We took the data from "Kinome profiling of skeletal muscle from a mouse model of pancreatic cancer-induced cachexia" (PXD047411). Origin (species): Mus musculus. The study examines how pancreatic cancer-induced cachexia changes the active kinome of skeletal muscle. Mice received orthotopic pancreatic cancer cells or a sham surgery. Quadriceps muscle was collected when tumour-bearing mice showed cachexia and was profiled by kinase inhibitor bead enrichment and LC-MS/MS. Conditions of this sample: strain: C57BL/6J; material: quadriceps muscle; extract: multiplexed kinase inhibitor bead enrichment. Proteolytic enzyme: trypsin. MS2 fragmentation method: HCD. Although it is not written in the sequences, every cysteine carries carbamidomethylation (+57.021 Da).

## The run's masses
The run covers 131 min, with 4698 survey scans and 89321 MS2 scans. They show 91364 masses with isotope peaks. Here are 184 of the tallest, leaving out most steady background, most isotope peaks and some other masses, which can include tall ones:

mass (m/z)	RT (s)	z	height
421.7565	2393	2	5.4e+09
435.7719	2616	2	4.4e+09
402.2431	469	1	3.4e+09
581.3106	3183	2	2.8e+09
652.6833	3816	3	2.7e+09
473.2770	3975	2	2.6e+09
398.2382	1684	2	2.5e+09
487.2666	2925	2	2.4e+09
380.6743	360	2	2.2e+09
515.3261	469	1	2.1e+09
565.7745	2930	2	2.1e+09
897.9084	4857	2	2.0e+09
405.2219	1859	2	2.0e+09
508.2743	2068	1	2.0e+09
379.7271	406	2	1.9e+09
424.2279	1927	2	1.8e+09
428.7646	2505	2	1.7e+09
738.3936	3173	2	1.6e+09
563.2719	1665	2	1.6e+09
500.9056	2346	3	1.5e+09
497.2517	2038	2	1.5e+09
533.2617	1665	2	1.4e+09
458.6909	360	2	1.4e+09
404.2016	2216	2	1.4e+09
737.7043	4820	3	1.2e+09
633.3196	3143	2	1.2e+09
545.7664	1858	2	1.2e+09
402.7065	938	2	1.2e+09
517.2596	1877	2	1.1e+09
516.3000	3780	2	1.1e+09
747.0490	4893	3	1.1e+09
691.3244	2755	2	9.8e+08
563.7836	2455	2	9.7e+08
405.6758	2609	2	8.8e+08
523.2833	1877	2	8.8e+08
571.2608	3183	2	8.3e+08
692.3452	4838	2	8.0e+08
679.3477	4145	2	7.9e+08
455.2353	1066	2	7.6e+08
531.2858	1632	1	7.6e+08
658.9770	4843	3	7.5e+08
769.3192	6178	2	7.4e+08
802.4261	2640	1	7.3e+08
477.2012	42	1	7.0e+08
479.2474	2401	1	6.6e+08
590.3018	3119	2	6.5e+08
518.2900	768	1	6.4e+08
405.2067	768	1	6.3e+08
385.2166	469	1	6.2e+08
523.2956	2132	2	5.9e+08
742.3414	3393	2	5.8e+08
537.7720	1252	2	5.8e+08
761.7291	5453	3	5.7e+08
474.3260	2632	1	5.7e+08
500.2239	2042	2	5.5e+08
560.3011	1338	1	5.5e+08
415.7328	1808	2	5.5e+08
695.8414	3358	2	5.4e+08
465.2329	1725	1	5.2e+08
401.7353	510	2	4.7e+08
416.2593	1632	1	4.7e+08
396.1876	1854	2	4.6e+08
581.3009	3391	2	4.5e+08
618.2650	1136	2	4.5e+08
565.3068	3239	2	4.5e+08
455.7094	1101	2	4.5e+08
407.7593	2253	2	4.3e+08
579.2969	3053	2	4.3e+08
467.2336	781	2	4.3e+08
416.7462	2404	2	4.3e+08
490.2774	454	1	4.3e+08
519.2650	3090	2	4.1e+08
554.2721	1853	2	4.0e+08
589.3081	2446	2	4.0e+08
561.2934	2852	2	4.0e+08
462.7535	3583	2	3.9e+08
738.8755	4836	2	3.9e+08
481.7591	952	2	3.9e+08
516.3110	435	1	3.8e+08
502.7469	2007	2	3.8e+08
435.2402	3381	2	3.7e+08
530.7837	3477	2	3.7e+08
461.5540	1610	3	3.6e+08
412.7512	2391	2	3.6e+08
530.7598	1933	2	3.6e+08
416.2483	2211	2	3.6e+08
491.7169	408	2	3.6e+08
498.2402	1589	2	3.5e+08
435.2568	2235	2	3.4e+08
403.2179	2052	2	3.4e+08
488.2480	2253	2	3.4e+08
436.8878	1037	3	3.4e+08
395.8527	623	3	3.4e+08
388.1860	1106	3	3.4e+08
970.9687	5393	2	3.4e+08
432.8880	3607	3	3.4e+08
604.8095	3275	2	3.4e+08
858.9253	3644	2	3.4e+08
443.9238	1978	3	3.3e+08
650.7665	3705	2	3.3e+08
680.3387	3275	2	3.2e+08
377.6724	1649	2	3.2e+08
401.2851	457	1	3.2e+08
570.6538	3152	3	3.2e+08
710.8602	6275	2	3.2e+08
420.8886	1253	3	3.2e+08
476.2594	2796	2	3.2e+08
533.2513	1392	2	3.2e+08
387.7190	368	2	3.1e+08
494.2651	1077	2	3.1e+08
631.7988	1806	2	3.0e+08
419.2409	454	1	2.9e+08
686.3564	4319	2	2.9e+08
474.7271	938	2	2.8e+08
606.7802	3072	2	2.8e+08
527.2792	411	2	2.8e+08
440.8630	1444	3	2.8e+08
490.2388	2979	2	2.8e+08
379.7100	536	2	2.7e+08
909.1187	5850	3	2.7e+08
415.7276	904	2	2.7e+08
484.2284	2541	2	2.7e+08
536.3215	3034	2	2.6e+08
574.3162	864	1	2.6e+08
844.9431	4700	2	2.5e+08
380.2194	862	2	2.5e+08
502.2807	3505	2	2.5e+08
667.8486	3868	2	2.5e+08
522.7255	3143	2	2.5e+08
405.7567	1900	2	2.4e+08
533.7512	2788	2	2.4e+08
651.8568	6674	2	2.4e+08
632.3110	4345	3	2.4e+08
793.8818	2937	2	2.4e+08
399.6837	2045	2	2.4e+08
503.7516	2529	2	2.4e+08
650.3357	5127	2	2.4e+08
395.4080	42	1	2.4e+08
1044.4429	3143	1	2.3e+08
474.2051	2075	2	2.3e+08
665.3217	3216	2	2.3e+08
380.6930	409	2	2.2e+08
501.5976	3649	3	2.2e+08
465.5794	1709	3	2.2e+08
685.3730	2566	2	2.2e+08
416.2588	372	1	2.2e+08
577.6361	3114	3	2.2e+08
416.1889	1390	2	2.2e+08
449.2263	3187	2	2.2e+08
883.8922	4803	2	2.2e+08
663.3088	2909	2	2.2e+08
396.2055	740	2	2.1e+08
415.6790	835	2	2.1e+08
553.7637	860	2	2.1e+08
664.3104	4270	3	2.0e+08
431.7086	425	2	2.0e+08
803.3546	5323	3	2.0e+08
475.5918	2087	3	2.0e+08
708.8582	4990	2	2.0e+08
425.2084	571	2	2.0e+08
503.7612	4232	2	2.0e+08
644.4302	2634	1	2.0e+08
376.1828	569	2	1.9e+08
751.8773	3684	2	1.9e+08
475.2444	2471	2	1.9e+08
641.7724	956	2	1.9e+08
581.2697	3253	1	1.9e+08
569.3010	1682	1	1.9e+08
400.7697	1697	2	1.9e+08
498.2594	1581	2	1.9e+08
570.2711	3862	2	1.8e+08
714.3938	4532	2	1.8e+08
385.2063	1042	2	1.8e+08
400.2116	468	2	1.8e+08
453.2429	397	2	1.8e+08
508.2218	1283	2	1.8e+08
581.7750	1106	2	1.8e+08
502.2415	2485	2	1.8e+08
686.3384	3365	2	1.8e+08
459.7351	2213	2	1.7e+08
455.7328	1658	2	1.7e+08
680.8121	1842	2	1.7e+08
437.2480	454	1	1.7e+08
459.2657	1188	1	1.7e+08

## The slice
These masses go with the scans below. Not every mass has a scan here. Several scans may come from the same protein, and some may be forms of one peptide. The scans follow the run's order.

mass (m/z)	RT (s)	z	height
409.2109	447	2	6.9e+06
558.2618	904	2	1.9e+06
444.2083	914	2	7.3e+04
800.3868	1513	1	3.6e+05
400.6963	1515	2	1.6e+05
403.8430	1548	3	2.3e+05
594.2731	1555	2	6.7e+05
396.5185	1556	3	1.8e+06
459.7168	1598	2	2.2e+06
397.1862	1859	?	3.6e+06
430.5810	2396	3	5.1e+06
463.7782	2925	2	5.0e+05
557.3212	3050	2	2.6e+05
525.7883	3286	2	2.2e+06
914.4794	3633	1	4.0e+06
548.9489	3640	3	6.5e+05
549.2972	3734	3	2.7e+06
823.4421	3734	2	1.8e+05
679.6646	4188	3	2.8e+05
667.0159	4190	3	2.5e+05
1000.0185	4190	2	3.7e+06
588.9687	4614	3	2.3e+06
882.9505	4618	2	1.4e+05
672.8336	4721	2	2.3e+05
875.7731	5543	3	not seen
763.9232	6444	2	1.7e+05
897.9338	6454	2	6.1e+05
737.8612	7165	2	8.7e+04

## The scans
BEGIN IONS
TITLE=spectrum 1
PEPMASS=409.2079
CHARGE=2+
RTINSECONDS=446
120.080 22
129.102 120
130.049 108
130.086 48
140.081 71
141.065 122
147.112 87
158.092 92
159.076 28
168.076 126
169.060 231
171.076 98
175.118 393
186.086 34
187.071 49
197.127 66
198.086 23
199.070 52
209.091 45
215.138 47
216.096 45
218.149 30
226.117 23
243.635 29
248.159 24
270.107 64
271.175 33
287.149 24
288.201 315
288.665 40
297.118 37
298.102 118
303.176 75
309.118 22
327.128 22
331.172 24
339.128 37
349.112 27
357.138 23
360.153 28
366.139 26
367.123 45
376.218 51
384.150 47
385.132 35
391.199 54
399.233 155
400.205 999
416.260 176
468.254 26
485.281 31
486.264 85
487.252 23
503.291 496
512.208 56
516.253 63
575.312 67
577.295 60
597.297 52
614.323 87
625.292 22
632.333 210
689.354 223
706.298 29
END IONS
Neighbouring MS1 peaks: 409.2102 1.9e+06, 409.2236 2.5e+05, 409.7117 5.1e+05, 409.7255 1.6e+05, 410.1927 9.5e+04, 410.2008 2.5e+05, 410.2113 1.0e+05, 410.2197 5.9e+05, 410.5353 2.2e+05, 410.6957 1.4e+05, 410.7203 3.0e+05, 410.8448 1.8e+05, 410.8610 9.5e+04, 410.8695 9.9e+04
Peak labels: 175.12 [y1 +R], 288.20 [y2 +L], 416.26 [y3 +Q], 503.29 [y4 +S], 632.33 [y5 +E], 689.35 [y6 +G], 186.09 [b2 +QG], 271.18 [y2-17], 399.23 [y3-17], 485.28 [y4-18], 486.26 [y4-17], 243.64 [y4-17^2], 614.32 [y5-18], 168.08 [b2-18], 169.06 [b2-17], 297.12 [b3-18], 298.10 [b3-17], 384.15 [b4-18], 385.13 [b4-17], 512.21 [b5-18], 625.29 [b6-18], 158.09 [a2], 400.21 [parent-18^2], 159.08 [GE-28 internal], 187.07 [GE internal], 198.09 [SQ-18 internal], 216.10 [SQ internal]
Best hit: QGESQLR 0.99
Protein: Titin (Ttn, A2ASS6)

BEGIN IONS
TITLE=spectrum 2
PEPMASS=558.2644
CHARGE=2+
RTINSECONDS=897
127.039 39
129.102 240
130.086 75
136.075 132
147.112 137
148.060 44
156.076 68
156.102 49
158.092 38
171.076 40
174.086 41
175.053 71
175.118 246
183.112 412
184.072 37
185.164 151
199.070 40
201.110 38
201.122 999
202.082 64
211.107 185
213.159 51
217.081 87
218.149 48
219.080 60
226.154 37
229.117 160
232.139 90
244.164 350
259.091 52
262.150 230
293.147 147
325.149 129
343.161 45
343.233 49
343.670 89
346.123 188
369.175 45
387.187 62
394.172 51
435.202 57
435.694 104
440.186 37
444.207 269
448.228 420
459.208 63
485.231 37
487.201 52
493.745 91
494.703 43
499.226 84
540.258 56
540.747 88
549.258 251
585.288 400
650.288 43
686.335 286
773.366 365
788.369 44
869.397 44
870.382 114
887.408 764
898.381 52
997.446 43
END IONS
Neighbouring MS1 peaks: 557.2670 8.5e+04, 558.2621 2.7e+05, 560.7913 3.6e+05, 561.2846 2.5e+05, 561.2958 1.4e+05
Peak labels: 175.12 [y1 +R], 262.15 [y2 +S], 448.23 [y3 +W], 585.29 [y4 +H], 293.15 [y4^2], 686.34 [y5 +T], 343.67 [y5^2], 773.37 [y6 +S], 387.19 [y6^2], 887.41 [y7 +N], 444.21 [y7^2], 493.75 [y8^2 +V], 229.12 [b2 +EV], 343.16 [b3 +N], 158.09 [y1-17], 869.40 [y7-18], 870.38 [y7-17], 435.20 [y7-18^2], 435.69 [y7-17^2], 485.23 [y8-17^2], 211.11 [b2-18], 325.15 [b3-18], 650.29 [b6-18], 201.12 [a2], 549.26 [parent-18^2], 174.09 [NS-28 internal], 184.07 [NS-18 internal], 202.08 [NS internal], 440.19 [NSTH internal]
Best hit: EVNSTHWSR 0.99
Protein: Titin (Ttn, A2ASS6)

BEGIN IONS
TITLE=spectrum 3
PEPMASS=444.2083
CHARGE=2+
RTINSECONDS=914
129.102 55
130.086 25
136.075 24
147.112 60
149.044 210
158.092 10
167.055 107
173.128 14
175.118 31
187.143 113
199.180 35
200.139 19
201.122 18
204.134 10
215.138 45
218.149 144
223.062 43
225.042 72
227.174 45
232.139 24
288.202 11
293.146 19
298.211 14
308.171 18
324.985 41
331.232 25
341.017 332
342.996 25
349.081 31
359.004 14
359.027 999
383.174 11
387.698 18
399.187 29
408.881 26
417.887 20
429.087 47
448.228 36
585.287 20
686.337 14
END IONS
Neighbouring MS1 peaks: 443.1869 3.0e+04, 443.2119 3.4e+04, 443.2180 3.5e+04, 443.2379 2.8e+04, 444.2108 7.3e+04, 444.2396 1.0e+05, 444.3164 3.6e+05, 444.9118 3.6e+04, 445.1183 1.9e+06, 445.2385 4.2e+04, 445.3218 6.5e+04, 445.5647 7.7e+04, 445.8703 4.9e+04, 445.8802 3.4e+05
Relative to scan 2, the neutral mass is about 228.11 Da lighter. Shared peaks include that scan's y1, y3, y4, y4^2 and y5.
Peak labels: 175.12 [y1 +R], 448.23 [y3 +WS], 585.29 [y4 +H], 293.15 [y4^2], 686.34 [y5 +T], 158.09 [y1-17]
Best hit: NSTHWSR 0.70; none of these 0.30
Protein: Titin (Ttn, A2ASS6), if the peptide is right

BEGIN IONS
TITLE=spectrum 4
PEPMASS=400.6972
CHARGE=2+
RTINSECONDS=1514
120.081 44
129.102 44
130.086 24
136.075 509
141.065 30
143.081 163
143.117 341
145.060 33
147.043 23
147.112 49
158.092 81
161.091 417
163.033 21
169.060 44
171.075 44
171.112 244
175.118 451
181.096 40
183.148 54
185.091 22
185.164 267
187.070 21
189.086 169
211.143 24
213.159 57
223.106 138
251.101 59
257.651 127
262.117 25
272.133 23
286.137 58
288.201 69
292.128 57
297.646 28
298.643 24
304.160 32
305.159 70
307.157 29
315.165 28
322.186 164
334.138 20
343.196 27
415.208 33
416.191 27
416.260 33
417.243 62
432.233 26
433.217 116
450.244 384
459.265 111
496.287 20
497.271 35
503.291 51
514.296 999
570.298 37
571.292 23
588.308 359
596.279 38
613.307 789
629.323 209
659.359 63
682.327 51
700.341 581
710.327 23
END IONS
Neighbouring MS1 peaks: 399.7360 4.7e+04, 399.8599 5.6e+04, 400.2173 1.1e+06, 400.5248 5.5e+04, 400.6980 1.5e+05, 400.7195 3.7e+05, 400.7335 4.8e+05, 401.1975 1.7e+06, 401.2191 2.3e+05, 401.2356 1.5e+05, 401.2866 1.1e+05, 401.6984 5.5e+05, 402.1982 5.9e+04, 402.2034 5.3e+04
Compared with scan 1, the neutral mass is about 17.02 Da lighter. Shared peaks include scan 1's y1, y2, y3 and y4. Moved by the same mass: scan 1's b2 to 169.06.
Peak labels: 175.12 [y1 +R], 288.20 [y2 +L], 416.26 [y3 +Q], 503.29 [y4 +S], 169.06 [b2 +(pyro)-QG], 158.09 [y1-17], 141.07 [a2]
Best hit: (pyro)-QGESQLR 0.90
Protein: Titin (Ttn, A2ASS6)

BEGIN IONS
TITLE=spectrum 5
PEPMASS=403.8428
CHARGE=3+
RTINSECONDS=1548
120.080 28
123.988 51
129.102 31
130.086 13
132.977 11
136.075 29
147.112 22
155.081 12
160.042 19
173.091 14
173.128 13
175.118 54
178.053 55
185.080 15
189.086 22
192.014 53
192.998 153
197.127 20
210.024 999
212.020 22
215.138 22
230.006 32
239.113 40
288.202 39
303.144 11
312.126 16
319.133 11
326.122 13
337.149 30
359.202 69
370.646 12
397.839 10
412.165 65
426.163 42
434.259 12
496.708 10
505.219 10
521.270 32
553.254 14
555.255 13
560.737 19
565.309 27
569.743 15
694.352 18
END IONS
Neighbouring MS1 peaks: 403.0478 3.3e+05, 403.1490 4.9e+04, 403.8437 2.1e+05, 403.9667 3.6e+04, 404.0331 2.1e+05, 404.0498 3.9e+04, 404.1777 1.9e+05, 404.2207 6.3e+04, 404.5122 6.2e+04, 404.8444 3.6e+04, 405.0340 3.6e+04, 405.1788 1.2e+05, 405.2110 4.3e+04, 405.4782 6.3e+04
Peak labels: 175.12 [y1 +R], 359.20 [y3 +PS], 505.22 [y10^2], 337.15 [y10^3], 569.74 [y11^2 +E], 496.71 [y10-17^2], 560.74 [y11-18^2], 173.09 [a2], 397.84 [parent-18^3]
Best hit: AENAAGIGEPSR with a calcium ion in place of two protons (+37.947 Da) (unlocalised) 0.25; none of these 0.75
Protein: Titin (Ttn, A2ASS6), if the peptide is right

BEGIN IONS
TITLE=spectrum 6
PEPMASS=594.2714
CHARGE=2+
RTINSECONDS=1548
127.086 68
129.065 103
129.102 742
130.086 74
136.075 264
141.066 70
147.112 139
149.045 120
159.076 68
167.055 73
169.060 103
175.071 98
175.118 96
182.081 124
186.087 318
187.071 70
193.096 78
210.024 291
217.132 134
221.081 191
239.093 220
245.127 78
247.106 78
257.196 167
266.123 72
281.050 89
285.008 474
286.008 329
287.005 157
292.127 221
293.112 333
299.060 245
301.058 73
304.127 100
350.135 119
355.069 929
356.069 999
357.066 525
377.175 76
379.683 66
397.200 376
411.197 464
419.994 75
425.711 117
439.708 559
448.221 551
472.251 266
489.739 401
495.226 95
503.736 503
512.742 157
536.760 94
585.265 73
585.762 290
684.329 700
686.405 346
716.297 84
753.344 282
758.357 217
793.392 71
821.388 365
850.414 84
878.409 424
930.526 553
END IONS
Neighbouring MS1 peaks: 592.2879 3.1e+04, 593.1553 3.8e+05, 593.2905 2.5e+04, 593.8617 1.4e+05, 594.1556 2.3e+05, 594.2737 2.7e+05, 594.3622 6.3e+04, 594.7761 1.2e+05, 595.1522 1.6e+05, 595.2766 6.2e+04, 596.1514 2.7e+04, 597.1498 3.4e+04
Peak labels: 182.08 [y1 +Y], 716.30 [y6], 536.76 [y9^2 +SLR], 472.25 [b4], 684.33 [b6 +PD], 821.39 [b7 +H], 411.20 [b7^2], 878.41 [b8 +G], 439.71 [b8^2], 503.74 [b9^2 +Q], 292.13 [y2-18], 293.11 [y2-17], 350.14 [y3-17], 495.23 [b9-17^2], 175.07 [a2], 793.39 [a7], 850.41 [a8], 585.27 [parent-18^2], 585.76 [parent-17^2], 136.08 [imm. Y]
Best hit: DSLRPDHGQY 0.99
Protein: Titin (Ttn, A2ASS6)

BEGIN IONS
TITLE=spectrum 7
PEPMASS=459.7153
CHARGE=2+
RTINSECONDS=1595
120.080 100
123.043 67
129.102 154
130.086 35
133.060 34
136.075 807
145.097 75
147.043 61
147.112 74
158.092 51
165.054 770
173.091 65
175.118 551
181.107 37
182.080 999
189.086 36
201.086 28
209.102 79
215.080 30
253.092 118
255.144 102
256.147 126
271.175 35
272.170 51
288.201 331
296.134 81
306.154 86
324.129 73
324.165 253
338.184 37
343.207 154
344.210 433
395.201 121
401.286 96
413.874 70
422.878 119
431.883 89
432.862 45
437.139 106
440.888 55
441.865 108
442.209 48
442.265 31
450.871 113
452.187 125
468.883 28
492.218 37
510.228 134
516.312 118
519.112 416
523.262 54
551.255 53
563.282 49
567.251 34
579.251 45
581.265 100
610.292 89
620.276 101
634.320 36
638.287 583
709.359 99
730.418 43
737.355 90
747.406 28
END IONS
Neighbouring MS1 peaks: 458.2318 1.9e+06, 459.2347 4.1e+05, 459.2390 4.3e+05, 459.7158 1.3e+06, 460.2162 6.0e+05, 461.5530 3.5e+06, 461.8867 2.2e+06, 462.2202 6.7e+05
Peak labels: 182.08 [y1 +Y], 324.17 [b3 +SVH], 395.20 [b4 +A], 510.23 [b5 +D], 581.27 [b6 +A], 638.29 [b7 +G], 737.36 [b8 +V], 306.15 [b3-18], 492.22 [b5-18], 620.28 [b7-18], 610.29 [a7], 709.36 [a8], 324.13 [HAD internal], 136.08 [imm. Y]
Best hit: SVHADAGVY 0.99
Protein: Titin (Ttn, A2ASS6)

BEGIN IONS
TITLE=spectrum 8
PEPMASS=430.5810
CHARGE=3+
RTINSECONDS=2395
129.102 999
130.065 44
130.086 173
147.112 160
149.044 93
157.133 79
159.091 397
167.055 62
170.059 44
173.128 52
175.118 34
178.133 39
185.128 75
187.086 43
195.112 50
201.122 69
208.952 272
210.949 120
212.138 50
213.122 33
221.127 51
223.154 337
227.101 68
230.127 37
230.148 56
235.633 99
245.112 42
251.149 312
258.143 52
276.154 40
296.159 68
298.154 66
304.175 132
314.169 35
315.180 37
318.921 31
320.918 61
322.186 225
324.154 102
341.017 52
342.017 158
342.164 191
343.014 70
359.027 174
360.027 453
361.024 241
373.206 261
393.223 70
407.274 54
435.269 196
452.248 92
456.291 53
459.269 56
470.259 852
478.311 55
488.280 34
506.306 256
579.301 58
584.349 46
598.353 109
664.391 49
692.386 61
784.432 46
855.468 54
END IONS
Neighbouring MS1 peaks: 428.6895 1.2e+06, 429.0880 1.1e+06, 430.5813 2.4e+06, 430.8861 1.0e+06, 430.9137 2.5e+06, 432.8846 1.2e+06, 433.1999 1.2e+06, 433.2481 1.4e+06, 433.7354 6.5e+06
Peak labels: 147.11 [y1 +K], 276.15 [y2 +E], 373.21 [y3 +P], 470.26 [y4 +P], 235.63 [y4^2], 598.35 [y5 +K], 784.43 [y6 +W], 855.47 [y7 +A], 251.15 [b2 +HI], 322.19 [b3 +A], 435.27 [b4 +I], 506.31 [b5 +A], 692.39 [b6 +W], 459.27 [b8^2 +KP], 129.10 [y1-18], 130.09 [y1-17], 258.14 [y2-18], 452.25 [y4-18], 304.18 [b3-18], 223.15 [a2], 407.27 [a4], 478.31 [a5], 664.39 [a6], 157.13 [IA-28 internal], 185.13 [IA internal], 195.11 [PP internal], 227.10 [PE internal], 315.18 [WK internal], 324.15 [PPE internal], 159.09 [imm. W]
Best hit: HIAIAWKPPEK 0.99
Protein: Titin (Ttn, A2ASS6)

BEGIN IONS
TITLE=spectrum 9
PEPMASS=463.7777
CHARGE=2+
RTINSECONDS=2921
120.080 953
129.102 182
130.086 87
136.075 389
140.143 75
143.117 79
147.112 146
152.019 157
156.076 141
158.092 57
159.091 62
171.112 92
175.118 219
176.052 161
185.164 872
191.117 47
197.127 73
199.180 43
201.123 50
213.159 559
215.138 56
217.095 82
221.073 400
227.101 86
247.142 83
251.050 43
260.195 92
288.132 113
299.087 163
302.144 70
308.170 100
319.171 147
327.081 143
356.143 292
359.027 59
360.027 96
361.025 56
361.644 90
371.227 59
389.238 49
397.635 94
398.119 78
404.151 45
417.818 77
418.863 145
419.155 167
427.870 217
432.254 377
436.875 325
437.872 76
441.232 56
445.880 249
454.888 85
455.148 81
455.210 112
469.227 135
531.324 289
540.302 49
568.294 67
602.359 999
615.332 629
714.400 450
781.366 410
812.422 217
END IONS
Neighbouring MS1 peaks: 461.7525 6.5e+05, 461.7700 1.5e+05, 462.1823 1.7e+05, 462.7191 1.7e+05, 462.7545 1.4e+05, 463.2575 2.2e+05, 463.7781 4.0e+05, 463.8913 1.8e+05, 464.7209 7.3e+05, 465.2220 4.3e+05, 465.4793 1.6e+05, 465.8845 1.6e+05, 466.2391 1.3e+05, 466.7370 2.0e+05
Peak labels: 147.11 [y1 +K], 260.20 [y2 +I], 389.24 [y3 +E], 615.33 [y5 +PE], 308.17 [y5^2], 714.40 [y6 +V], 213.16 [b2 +VI], 129.10 [y1-18], 130.09 [y1-17], 371.23 [y3-18], 185.16 [a2], 356.14 [PEE internal], 455.21 [VPEE internal], 469.23 [PEEI internal]
Best hit: VIVPEEIK 0.99
Protein: Titin (Ttn, A2ASS6)

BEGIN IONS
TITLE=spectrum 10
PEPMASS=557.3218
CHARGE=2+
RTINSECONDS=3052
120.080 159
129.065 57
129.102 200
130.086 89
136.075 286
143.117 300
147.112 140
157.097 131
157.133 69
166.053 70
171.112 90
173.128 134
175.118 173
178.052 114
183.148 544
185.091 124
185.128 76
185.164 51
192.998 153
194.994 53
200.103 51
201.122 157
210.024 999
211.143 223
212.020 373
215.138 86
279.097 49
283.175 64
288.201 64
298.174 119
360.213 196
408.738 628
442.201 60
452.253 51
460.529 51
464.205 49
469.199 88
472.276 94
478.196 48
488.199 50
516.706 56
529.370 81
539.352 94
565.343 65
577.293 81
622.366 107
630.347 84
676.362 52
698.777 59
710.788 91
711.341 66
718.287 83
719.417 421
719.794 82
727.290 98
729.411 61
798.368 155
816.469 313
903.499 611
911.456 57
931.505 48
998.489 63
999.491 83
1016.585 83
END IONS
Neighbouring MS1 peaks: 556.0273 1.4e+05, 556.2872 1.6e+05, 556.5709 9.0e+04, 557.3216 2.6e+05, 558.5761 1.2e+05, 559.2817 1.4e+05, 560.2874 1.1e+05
Peak labels: 175.12 [y1 +R], 565.34 [y5], 283.18 [y5^2], 622.37 [y6 +G], 719.42 [y7 +P], 360.21 [y7^2], 816.47 [y8 +P], 408.74 [y8^2], 903.50 [y9 +S], 452.25 [y9^2], 1016.59 [y10 +I], 211.14 [b2 +PI], 298.17 [b3 +S], 183.15 [a2]
Best hit: PISPPGPPVPR 0.99
Protein: Titin (Ttn, A2ASS6)

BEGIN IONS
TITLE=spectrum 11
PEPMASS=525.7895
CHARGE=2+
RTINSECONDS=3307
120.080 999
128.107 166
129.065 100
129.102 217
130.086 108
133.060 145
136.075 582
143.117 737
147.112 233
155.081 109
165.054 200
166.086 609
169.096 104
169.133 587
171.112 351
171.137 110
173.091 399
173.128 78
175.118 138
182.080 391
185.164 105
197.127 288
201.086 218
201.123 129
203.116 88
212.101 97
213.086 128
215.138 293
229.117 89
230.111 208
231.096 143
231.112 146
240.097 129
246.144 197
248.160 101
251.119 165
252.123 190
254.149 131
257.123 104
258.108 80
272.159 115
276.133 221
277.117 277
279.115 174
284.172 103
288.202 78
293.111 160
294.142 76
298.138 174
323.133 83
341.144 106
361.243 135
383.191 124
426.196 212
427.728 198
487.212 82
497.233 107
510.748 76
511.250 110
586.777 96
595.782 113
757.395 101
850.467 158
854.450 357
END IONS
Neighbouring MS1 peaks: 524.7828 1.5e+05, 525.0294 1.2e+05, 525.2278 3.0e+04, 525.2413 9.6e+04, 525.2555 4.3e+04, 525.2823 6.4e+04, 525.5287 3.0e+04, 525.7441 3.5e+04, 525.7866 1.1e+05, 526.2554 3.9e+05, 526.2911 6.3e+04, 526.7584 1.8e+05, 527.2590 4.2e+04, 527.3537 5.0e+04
Peak labels: 147.11 [y1 +K], 284.17 [y2 +H], 757.40 [y6], 854.45 [y7 +P], 427.73 [y7^2], 197.13 [b2 +PV], 129.10 [y1-18], 130.09 [y1-17], 169.13 [a2]
Best hit: PVPTVSWHK 0.55; none of these 0.45
Protein: Titin (Ttn, A2ASS6), if the peptide is right

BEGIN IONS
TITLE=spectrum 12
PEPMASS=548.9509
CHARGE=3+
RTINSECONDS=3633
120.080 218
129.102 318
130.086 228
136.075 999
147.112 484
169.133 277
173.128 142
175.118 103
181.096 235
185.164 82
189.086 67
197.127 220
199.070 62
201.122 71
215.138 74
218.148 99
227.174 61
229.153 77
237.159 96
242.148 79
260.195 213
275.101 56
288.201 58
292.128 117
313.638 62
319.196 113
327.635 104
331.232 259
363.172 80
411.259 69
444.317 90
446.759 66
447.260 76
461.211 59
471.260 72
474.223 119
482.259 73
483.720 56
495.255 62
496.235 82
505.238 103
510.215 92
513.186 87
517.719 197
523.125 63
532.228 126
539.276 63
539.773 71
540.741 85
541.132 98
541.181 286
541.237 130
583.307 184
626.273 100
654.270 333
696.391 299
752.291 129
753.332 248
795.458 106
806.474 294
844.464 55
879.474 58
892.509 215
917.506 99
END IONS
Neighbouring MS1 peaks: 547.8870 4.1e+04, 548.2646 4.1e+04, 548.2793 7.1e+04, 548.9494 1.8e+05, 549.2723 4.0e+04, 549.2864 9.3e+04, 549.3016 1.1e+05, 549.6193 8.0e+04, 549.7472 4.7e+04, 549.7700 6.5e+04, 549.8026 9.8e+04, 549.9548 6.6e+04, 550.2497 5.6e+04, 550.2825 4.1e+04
Peak labels: 147.11 [y1 +K], 218.15 [y2 +A], 319.20 [y3 +T], 482.26 [y4 +Y], 583.31 [y5 +T], 696.39 [y6 +L], 795.46 [y7 +V], 892.51 [y8 +P], 446.76 [y8^2], 541.18 [b4], 654.27 [b5 +L], 327.64 [b5^2], 753.33 [b6 +V], 129.10 [y1-18], 130.09 [y1-17], 201.12 [y2-17], 513.19 [a4], 626.27 [a5], 169.13 [VP-28 internal], 197.13 [VP internal], 215.14 [LT internal], 411.26 [PVLT internal], 136.08 [imm. Y]
Best hit: CNEHLVPVLTYTAK 0.99
Protein: Titin (Ttn, A2ASS6)

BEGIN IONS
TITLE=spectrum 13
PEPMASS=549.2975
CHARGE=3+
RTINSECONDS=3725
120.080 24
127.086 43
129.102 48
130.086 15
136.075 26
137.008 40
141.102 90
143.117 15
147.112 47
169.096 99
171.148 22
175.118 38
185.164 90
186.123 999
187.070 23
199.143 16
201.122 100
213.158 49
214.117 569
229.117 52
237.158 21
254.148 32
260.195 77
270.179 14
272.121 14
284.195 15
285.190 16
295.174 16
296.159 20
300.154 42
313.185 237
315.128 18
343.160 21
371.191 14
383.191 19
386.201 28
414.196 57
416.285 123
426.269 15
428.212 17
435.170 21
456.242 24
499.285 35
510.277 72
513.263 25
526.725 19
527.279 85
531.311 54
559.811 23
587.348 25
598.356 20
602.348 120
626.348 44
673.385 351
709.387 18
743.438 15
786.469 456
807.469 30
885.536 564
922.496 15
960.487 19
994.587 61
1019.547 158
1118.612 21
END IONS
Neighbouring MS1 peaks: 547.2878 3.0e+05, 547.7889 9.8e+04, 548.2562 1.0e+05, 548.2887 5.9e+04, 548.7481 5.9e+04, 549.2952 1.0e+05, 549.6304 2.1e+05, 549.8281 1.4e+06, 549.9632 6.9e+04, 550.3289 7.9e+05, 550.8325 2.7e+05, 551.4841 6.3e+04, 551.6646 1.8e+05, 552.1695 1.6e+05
Peak labels: 175.12 [y1 +R], 807.47 [y6], 922.50 [y7 +D], 1019.55 [y8 +P], 510.28 [y8^2], 1118.61 [y9 +V], 559.81 [y9^2], 709.39 [y12^2 +EGI], 229.12 [b2 +VE], 201.12 [a2], 136.08 [imm. Y]
Best hit: VEEGIVPDKEYVLR 0.90
Protein: Titin (Ttn, A2ASS6)
Looks chimeric with: NVVIAADGVLK (2+), giving 147.11 [y1], 214.12 [b2], 260.20 [y2], 313.19 [b3], 416.29 [y4], 426.27 [b4], 531.31 [y5], 602.35 [y6], 673.39 [y7], 786.47 [y8], 885.54 [y9]

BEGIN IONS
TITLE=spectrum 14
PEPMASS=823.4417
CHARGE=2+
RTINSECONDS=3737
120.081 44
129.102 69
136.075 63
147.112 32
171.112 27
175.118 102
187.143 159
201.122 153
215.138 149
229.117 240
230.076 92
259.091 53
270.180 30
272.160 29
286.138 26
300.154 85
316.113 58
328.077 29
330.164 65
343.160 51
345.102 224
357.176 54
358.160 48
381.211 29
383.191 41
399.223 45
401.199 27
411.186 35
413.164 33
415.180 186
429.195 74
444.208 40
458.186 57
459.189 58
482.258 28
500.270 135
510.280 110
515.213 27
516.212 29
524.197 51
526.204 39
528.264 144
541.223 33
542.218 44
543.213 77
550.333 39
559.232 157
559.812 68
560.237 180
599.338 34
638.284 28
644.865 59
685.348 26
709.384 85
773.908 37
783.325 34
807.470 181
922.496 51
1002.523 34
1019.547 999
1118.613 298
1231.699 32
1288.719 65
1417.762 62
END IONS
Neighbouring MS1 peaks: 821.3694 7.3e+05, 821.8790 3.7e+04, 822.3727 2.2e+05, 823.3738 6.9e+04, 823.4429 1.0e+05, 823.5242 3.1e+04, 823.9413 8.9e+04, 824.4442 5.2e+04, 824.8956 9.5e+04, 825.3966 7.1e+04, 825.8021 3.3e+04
Same neutral mass as scan 13, at another charge and at about the same time. Shared peaks include that scan's y1, y6, y7, y8, y8^2, y9, y9^2 and y12^2.
Peak labels: 175.12 [y1 +R], 550.33 [y4 +YVL], 807.47 [y6 +KE], 922.50 [y7 +D], 1019.55 [y8 +P], 510.28 [y8^2], 1118.61 [y9 +V], 559.81 [y9^2], 1231.70 [y10 +I], 1288.72 [y11 +G], 644.87 [y11^2], 1417.76 [y12 +E], 709.38 [y12^2], 773.91 [y13^2 +E], 229.12 [b2 +VE], 358.16 [b3 +E], 415.18 [b4 +G], 528.26 [b5 +I], 1002.52 [y8-17], 201.12 [a2], 330.16 [a3], 500.27 [a5], 171.11 [GI internal], 259.09 [EE internal], 270.18 [GIV internal], 300.15 [EGI internal], 316.11 [EEG internal], 399.22 [EGIV internal], 429.20 [EEGI internal], 136.08 [imm. Y]
Best hit: VEEGIVPDKEYVLR 0.99
Protein: Titin (Ttn, A2ASS6)

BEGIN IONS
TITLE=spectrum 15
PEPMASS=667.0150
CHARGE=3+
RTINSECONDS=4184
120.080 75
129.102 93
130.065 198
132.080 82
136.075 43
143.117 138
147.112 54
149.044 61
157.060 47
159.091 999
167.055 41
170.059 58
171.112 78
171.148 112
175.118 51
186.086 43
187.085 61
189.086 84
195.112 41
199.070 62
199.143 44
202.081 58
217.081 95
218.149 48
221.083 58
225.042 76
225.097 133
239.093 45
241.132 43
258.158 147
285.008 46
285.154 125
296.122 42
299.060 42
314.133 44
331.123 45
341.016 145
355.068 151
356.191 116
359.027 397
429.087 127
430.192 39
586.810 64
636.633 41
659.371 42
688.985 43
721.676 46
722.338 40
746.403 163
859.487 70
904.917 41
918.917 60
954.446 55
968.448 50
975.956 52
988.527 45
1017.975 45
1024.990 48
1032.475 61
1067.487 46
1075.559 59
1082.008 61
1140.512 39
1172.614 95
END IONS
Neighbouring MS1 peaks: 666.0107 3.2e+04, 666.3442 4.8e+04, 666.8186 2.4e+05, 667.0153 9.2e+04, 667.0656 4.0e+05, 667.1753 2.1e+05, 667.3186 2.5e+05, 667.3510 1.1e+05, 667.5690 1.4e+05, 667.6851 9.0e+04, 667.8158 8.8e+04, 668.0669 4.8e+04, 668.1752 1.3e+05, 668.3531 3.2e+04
Peak labels: 147.11 [y1 +K], 218.15 [y2 +A], 659.37 [y6], 746.40 [y7 +S], 859.49 [y8 +I], 988.53 [y9 +E], 1075.56 [y10 +S], 1172.61 [y11 +P], 586.81 [y11^2], 171.11 [b2 +AV], 285.15 [b3 +N], 356.19 [b4 +A], 129.10 [y1-18], 143.12 [a2]
Best hit: AVNAVGVSEPSEISENVVAK 0.99
Protein: Titin (Ttn, A2ASS6)

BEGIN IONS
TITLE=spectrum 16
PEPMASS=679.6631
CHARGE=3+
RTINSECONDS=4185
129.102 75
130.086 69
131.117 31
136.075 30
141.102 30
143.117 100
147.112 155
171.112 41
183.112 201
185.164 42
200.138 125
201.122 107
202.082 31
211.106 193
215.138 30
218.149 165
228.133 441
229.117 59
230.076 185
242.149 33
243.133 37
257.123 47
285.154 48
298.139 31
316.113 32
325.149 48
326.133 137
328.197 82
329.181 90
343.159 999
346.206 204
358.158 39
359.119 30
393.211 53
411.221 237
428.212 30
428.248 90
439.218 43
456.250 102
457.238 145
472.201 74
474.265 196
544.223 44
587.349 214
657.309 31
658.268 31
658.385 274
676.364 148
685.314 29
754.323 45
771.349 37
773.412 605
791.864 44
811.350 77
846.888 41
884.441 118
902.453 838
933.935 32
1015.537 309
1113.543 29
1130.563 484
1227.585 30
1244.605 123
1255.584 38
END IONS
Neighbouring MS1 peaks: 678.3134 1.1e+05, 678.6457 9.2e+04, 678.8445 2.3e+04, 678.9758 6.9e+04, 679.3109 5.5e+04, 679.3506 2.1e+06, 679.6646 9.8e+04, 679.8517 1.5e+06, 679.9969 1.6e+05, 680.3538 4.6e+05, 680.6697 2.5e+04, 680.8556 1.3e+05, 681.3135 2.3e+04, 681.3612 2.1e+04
Peak labels: 147.11 [y1 +K], 218.15 [y2 +A], 791.86 [y15^2], 933.94 [y18^2 +NAV], 171.11 [b2 +AV], 285.15 [b3 +N], 129.10 [y1-18], 130.09 [y1-17], 200.14 [y2-18], 201.12 [y2-17], 143.12 [a2]
Best hit: AVNAVGVSEPSEISENVVAK + a calcium ion in place of two protons (+37.947 Da) (site open) 0.40; none of these 0.60
Protein: Titin (Ttn, A2ASS6), if the peptide is right

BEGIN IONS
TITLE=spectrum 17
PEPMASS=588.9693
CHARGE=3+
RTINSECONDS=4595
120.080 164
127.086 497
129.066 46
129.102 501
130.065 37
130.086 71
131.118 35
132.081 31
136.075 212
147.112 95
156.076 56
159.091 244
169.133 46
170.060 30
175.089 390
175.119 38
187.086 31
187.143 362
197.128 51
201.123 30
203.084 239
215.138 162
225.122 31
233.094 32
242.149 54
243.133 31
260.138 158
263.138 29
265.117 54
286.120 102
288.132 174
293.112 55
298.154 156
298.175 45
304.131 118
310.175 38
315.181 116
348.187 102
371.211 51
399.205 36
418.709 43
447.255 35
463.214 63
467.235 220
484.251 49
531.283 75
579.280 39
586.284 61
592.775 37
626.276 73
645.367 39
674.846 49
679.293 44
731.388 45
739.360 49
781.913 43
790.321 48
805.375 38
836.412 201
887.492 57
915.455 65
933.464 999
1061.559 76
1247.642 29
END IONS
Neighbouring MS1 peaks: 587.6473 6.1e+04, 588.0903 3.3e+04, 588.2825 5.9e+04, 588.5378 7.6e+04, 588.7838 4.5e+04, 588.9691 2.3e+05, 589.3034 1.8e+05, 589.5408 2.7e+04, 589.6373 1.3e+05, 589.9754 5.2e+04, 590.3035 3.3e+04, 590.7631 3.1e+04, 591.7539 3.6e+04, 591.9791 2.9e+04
Peak labels: 147.11 [y1 +K], 348.19 [y4 +GGS], 463.21 [y5 +D], 626.28 [y6 +Y], 739.36 [y7 +L], 836.41 [y8 +P], 418.71 [y8^2], 933.46 [y9 +P], 467.24 [y9^2], 1061.56 [y10 +K], 531.28 [y10^2], 1247.64 [y11 +W], 674.85 [y12^2 +T], 731.39 [y13^2 +I], 781.91 [y14^2 +T], 203.08 [b2 +AM], 304.13 [b3 +T], 129.10 [y1-18], 130.09 [y1-17], 915.46 [y9-18], 286.12 [b3-18], 399.21 [b4-18], 175.09 [a2], 187.14 [TI-28 internal], 197.13 [TI-18 internal], 215.14 [TI internal], 233.09 [MT internal], 260.14 [TW-28 internal], 288.13 [TW internal], 315.18 [WK internal], 586.28 [PPLYD internal], 136.08 [imm. Y], 159.09 [imm. W]
Best hit: AMTITWKPPLYDGGSK 0.99
Protein: Titin (Ttn, A2ASS6)

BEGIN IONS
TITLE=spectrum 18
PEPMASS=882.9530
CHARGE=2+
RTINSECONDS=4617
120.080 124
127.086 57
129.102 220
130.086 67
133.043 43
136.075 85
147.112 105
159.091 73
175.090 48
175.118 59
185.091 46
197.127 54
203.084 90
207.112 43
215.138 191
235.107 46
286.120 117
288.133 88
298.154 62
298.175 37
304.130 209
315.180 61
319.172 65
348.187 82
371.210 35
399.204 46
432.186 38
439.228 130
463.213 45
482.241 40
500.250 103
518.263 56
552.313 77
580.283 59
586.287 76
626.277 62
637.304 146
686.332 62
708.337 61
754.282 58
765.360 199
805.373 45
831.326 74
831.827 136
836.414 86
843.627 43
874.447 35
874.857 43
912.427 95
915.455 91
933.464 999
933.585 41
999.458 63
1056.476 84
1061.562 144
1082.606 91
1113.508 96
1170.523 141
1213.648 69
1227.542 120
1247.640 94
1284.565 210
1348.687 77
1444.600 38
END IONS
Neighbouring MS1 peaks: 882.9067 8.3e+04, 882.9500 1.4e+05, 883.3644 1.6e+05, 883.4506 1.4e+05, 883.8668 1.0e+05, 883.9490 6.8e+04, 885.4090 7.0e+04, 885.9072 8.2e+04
Same neutral mass as scan 17, in a different charge state and at about the same time. Recurring here: scan 17's y1, y4, y5, y6, y8, y9, y10 and y11.
Peak labels: 147.11 [y1 +K], 348.19 [y4 +GGS], 463.21 [y5 +D], 626.28 [y6 +Y], 836.41 [y8 +PL], 933.46 [y9 +P], 1061.56 [y10 +K], 1247.64 [y11 +W], 1348.69 [y12 +T], 203.08 [b2 +AM], 304.13 [b3 +T], 518.26 [b5 +IT], 129.10 [y1-18], 130.09 [y1-17], 915.46 [y9-18], 286.12 [b3-18], 399.20 [b4-18], 500.25 [b5-18], 686.33 [b6-18], 175.09 [a2], 197.13 [TI-18 internal], 215.14 [TI internal], 288.13 [TW internal], 315.18 [WK internal], 586.29 [PPLYD internal], 136.08 [imm. Y], 159.09 [imm. W]
Best hit: AMTITWKPPLYDGGSK 0.99
Protein: Titin (Ttn, A2ASS6)
Looks chimeric with: FSSCGGGGGSFGAGGGFGSR (2+), giving 175.12 [y1], 235.11 [b2], 319.17 [y3], 580.28 [y6], 637.30 [y7], 708.34 [y8], 765.36 [y9], 912.43 [y10], 999.46 [y11], 1056.48 [y12], 1113.51 [y13], 1170.52 [y14], 1227.54 [y15], 1284.57 [y16], 1444.60 [y17]

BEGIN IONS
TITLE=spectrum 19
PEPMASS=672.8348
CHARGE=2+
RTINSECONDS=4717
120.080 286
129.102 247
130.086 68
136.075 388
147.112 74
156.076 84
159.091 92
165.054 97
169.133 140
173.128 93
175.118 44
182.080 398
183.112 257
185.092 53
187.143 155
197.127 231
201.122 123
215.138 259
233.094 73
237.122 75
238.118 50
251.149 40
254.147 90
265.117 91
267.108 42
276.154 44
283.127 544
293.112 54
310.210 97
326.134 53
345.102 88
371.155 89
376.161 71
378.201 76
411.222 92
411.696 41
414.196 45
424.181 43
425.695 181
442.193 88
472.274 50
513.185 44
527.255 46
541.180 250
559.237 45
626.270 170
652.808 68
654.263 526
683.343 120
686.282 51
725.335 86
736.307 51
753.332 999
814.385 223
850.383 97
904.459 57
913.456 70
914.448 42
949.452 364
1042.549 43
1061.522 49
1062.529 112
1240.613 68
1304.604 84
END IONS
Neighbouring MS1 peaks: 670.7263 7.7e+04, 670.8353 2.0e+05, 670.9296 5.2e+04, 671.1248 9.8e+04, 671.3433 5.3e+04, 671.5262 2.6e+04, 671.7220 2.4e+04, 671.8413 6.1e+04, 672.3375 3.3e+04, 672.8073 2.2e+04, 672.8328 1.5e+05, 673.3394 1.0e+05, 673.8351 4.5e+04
Compared with scan 12, the neutral mass is about 300.18 Da lighter. The peaks in common include scan 12's b4, b5 and b6. Moved by the same mass: that scan's y4 to 182.08 (y1 here), y5 to 283.13 (y2 here).
Peak labels: 182.08 [y1 +Y], 283.13 [y2 +T], 541.18 [b4], 654.26 [b5 +L], 753.33 [b6 +V], 850.38 [b7 +P], 425.70 [b7^2], 949.45 [b8 +V], 1062.53 [b9 +L], 265.12 [y2-18], 378.20 [y3-18], 736.31 [b6-17], 513.19 [a4], 626.27 [a5], 725.34 [a6], 169.13 [VP-28 internal], 187.14 [LT-28 internal], 197.13 [VP internal], 215.14 [LT internal], 251.15 [HL internal], 267.11 [EH internal], 310.21 [LVP internal], 136.08 [imm. Y]
Best hit: CNEHLVPVLTY 0.99
Protein: Titin (Ttn, A2ASS6)

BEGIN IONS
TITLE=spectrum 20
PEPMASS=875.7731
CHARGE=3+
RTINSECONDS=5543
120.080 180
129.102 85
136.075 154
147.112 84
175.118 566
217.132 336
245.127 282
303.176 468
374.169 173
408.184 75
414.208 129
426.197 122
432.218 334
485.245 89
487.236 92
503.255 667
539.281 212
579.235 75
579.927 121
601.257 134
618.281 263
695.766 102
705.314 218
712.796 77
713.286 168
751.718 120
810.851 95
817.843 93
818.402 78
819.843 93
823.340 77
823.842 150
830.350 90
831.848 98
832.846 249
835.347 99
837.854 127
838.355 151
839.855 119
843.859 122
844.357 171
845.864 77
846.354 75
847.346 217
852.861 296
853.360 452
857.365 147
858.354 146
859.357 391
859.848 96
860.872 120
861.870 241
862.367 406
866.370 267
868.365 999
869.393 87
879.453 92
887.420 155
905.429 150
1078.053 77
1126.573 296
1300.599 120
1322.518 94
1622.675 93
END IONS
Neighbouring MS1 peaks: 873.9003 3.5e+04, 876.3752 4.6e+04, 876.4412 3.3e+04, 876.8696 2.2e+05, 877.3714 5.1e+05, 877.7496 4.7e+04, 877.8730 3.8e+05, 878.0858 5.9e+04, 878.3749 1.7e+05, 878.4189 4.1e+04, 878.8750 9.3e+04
Peak labels: 147.11 [y1 +K], 879.45 [y8], 1078.05 [y20^2], 1126.57 [y21^2 +P], 245.13 [b2 +PF], 374.17 [b3 +E], 129.10 [y1-18], 217.13 [a2], 120.08 [imm. F]
Best hit: PFEPPDAPDKPIVEDVTSNSMLVK 0.55; none of these 0.45
Protein: Titin (Ttn, A2ASS6), if the peptide is right

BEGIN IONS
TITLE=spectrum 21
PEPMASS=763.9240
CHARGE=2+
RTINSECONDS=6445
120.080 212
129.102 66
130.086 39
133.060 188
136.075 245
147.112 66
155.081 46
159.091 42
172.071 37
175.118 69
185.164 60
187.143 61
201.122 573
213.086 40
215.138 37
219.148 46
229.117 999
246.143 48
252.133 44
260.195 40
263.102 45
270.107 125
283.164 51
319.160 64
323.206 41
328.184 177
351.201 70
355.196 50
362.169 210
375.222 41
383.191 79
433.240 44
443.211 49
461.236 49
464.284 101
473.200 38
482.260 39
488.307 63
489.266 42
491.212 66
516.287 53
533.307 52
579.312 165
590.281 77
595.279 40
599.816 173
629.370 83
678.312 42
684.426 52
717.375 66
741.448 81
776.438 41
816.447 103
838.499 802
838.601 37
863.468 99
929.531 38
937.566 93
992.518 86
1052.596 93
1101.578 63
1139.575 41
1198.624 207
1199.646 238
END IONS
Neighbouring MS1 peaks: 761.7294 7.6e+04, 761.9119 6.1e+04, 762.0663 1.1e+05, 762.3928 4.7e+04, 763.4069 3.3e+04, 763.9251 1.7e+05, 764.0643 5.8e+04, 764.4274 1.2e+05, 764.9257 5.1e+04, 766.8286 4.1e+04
Peak labels: 147.11 [y1 +K], 260.20 [y2 +L], 375.22 [y3 +D], 488.31 [y4 +L], 684.43 [y6 +PV], 741.45 [y7 +G], 838.50 [y8 +P], 937.57 [y9 +V], 1052.60 [y10 +D], 1199.65 [y11 +F], 229.12 [b2 +VE], 328.18 [b3 +V], 590.28 [b5 +FD], 129.10 [y1-18], 130.09 [y1-17], 201.12 [a2], 155.08 [PG internal], 252.13 [PGP internal], 263.10 [FD internal], 351.20 [VPGP internal], 362.17 [VFD internal], 461.24 [VFDV internal], 464.28 [PGPVL internal], 491.21 [EVFD internal], 579.31 [PGPVLD internal], 120.08 [imm. F]
Best hit: VEVFDVPGPVLDLK 0.99
Protein: Titin (Ttn, A2ASS6)

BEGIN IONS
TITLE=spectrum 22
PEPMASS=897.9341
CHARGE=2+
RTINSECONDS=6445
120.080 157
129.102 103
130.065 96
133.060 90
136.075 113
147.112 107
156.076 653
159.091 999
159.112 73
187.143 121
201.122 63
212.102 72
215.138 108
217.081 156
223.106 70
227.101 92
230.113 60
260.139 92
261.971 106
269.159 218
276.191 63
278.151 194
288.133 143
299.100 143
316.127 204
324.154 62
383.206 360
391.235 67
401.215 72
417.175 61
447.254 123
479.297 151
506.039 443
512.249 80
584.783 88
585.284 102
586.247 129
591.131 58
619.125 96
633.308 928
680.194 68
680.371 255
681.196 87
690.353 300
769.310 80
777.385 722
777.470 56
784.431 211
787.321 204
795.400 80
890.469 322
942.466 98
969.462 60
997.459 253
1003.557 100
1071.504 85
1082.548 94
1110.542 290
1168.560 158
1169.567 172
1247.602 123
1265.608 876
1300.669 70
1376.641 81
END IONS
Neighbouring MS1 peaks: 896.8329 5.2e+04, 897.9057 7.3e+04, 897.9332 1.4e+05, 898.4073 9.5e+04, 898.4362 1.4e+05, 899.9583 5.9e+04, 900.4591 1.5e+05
Peak labels: 156.08 [y1 +H], 269.16 [y2 +L], 479.30 [y4 +PI], 680.37 [y7 +GGS], 795.40 [y8 +D], 942.47 [y9 +F], 1071.50 [y10 +E], 1168.56 [y11 +P], 584.78 [y11^2], 1265.61 [y12 +P], 633.31 [y12^2], 215.14 [b2 +LT], 401.22 [b3 +W], 777.39 [y8-18], 1247.60 [y12-18], 1376.64 [y13-18], 383.21 [b3-18], 512.25 [b4-18], 187.14 [a2], 227.10 [EP internal], 260.14 [TW-28 internal], 288.13 [TW internal], 316.13 [WE internal], 324.15 [EPP internal], 417.18 [TWE internal], 586.25 [PPEFD internal], 120.08 [imm. F], 159.09 [imm. W], 585.28 [y11^2 isotope], 1169.57 [y11 isotope]
Best hit: LTWEPPEFDGGSPILH 0.99
Protein: Titin (Ttn, A2ASS6)

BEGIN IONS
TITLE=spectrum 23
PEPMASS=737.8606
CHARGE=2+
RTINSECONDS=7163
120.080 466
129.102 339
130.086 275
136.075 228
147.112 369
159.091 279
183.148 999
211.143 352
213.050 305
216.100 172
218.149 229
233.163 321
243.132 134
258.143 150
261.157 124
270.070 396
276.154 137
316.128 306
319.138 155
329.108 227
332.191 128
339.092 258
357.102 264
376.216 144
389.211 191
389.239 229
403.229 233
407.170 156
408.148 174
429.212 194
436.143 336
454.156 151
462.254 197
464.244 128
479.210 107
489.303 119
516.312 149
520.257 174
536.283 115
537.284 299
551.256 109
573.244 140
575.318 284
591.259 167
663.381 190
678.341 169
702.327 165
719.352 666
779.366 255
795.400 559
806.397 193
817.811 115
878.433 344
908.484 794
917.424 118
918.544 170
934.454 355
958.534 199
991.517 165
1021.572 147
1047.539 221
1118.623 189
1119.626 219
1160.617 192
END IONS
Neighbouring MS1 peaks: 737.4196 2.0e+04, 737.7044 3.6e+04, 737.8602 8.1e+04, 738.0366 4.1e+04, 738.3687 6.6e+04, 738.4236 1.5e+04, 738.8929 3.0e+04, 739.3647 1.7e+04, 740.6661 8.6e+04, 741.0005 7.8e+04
Peak labels: 147.11 [y1 +K], 276.15 [y2 +E], 389.24 [y3 +L], 575.32 [y4 +W], 795.40 [y6 +GY], 908.48 [y7 +L], 1021.57 [y8 +I], 1118.62 [y9 +P], 213.05 [b2 +DN(-nh3)], 270.07 [b3 +G], 357.10 [b4 +S], 454.16 [b5 +P], 129.10 [y1-18], 130.09 [y1-17], 258.14 [y2-18], 339.09 [b4-18], 436.14 [b5-18], 329.11 [a4], 407.17 [GYW internal], 429.21 [WLE internal], 520.26 [LGYW internal], 136.08 [imm. Y], 159.09 [imm. W], 1119.63 [y9 isotope]
Best hit: DN(-nh3)GSPILGYWLEK 0.75; none of these 0.25
Protein: Titin (Ttn, A2ASS6), if the peptide is right

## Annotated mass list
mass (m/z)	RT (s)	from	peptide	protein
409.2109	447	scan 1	QGESQLR	Ttn
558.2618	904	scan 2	EVNSTHWSR	Ttn
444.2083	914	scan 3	NSTHWSR (uncertain)	Ttn, if the peptide is right
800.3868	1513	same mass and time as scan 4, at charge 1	(pyro)-QGESQLR	Ttn
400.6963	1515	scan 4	(pyro)-QGESQLR	Ttn
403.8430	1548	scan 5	AENAAGIGEPSR, carrying a calcium ion in place of two protons (+37.947 Da) at an undetermined site (only a guess)	Ttn, if the peptide is right
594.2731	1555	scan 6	DSLRPDHGQY	Ttn
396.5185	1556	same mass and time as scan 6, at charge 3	DSLRPDHGQY	Ttn
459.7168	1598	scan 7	SVHADAGVY	Ttn
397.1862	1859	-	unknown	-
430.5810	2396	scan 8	HIAIAWKPPEK	Ttn
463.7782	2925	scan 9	VIVPEEIK	Ttn
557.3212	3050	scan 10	PISPPGPPVPR	Ttn
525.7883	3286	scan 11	PVPTVSWHK (uncertain)	Ttn, if the peptide is right
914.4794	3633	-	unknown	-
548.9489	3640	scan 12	CNEHLVPVLTYTAK	Ttn
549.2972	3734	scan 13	VEEGIVPDKEYVLR	Ttn
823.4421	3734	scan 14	VEEGIVPDKEYVLR	Ttn
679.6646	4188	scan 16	AVNAVGVSEPSEISENVVAK with a calcium ion in place of two protons (+37.947 Da) (unlocalised) (only a guess)	Ttn, if the peptide is right
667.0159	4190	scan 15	AVNAVGVSEPSEISENVVAK	Ttn
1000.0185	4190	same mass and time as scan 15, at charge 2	AVNAVGVSEPSEISENVVAK	Ttn
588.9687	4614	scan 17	AMTITWKPPLYDGGSK	Ttn
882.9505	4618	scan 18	AMTITWKPPLYDGGSK	Ttn
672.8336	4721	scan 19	CNEHLVPVLTY	Ttn
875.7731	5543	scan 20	PFEPPDAPDKPIVEDVTSNSMLVK (uncertain)	Ttn, if the peptide is right
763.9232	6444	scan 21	VEVFDVPGPVLDLK	Ttn
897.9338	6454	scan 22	LTWEPPEFDGGSPILH	Ttn
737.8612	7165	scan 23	DN(-nh3)GSPILGYWLEK (uncertain)	Ttn, if the peptide is right

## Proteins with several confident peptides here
- Scans 1, 2, 4, 6, 7, 8, 9, 10, 12, 13, 14, 15, 17, 18, 19, 21 and 22: 14 peptides of Titin (Ttn, A2ASS6). These scans cover residues 16089-16099, 16135-16148, 16151-16170, 16238-16246, 16287-16302, 16384-16399, 16418-16431, 16508-16515, 16550-16556, 16559-16568, 16731-16739, 16788-16798 and 16980-16993 of its 35213 residues. Scans 3, 5, 11, 16, 20 and 23 may belong here too.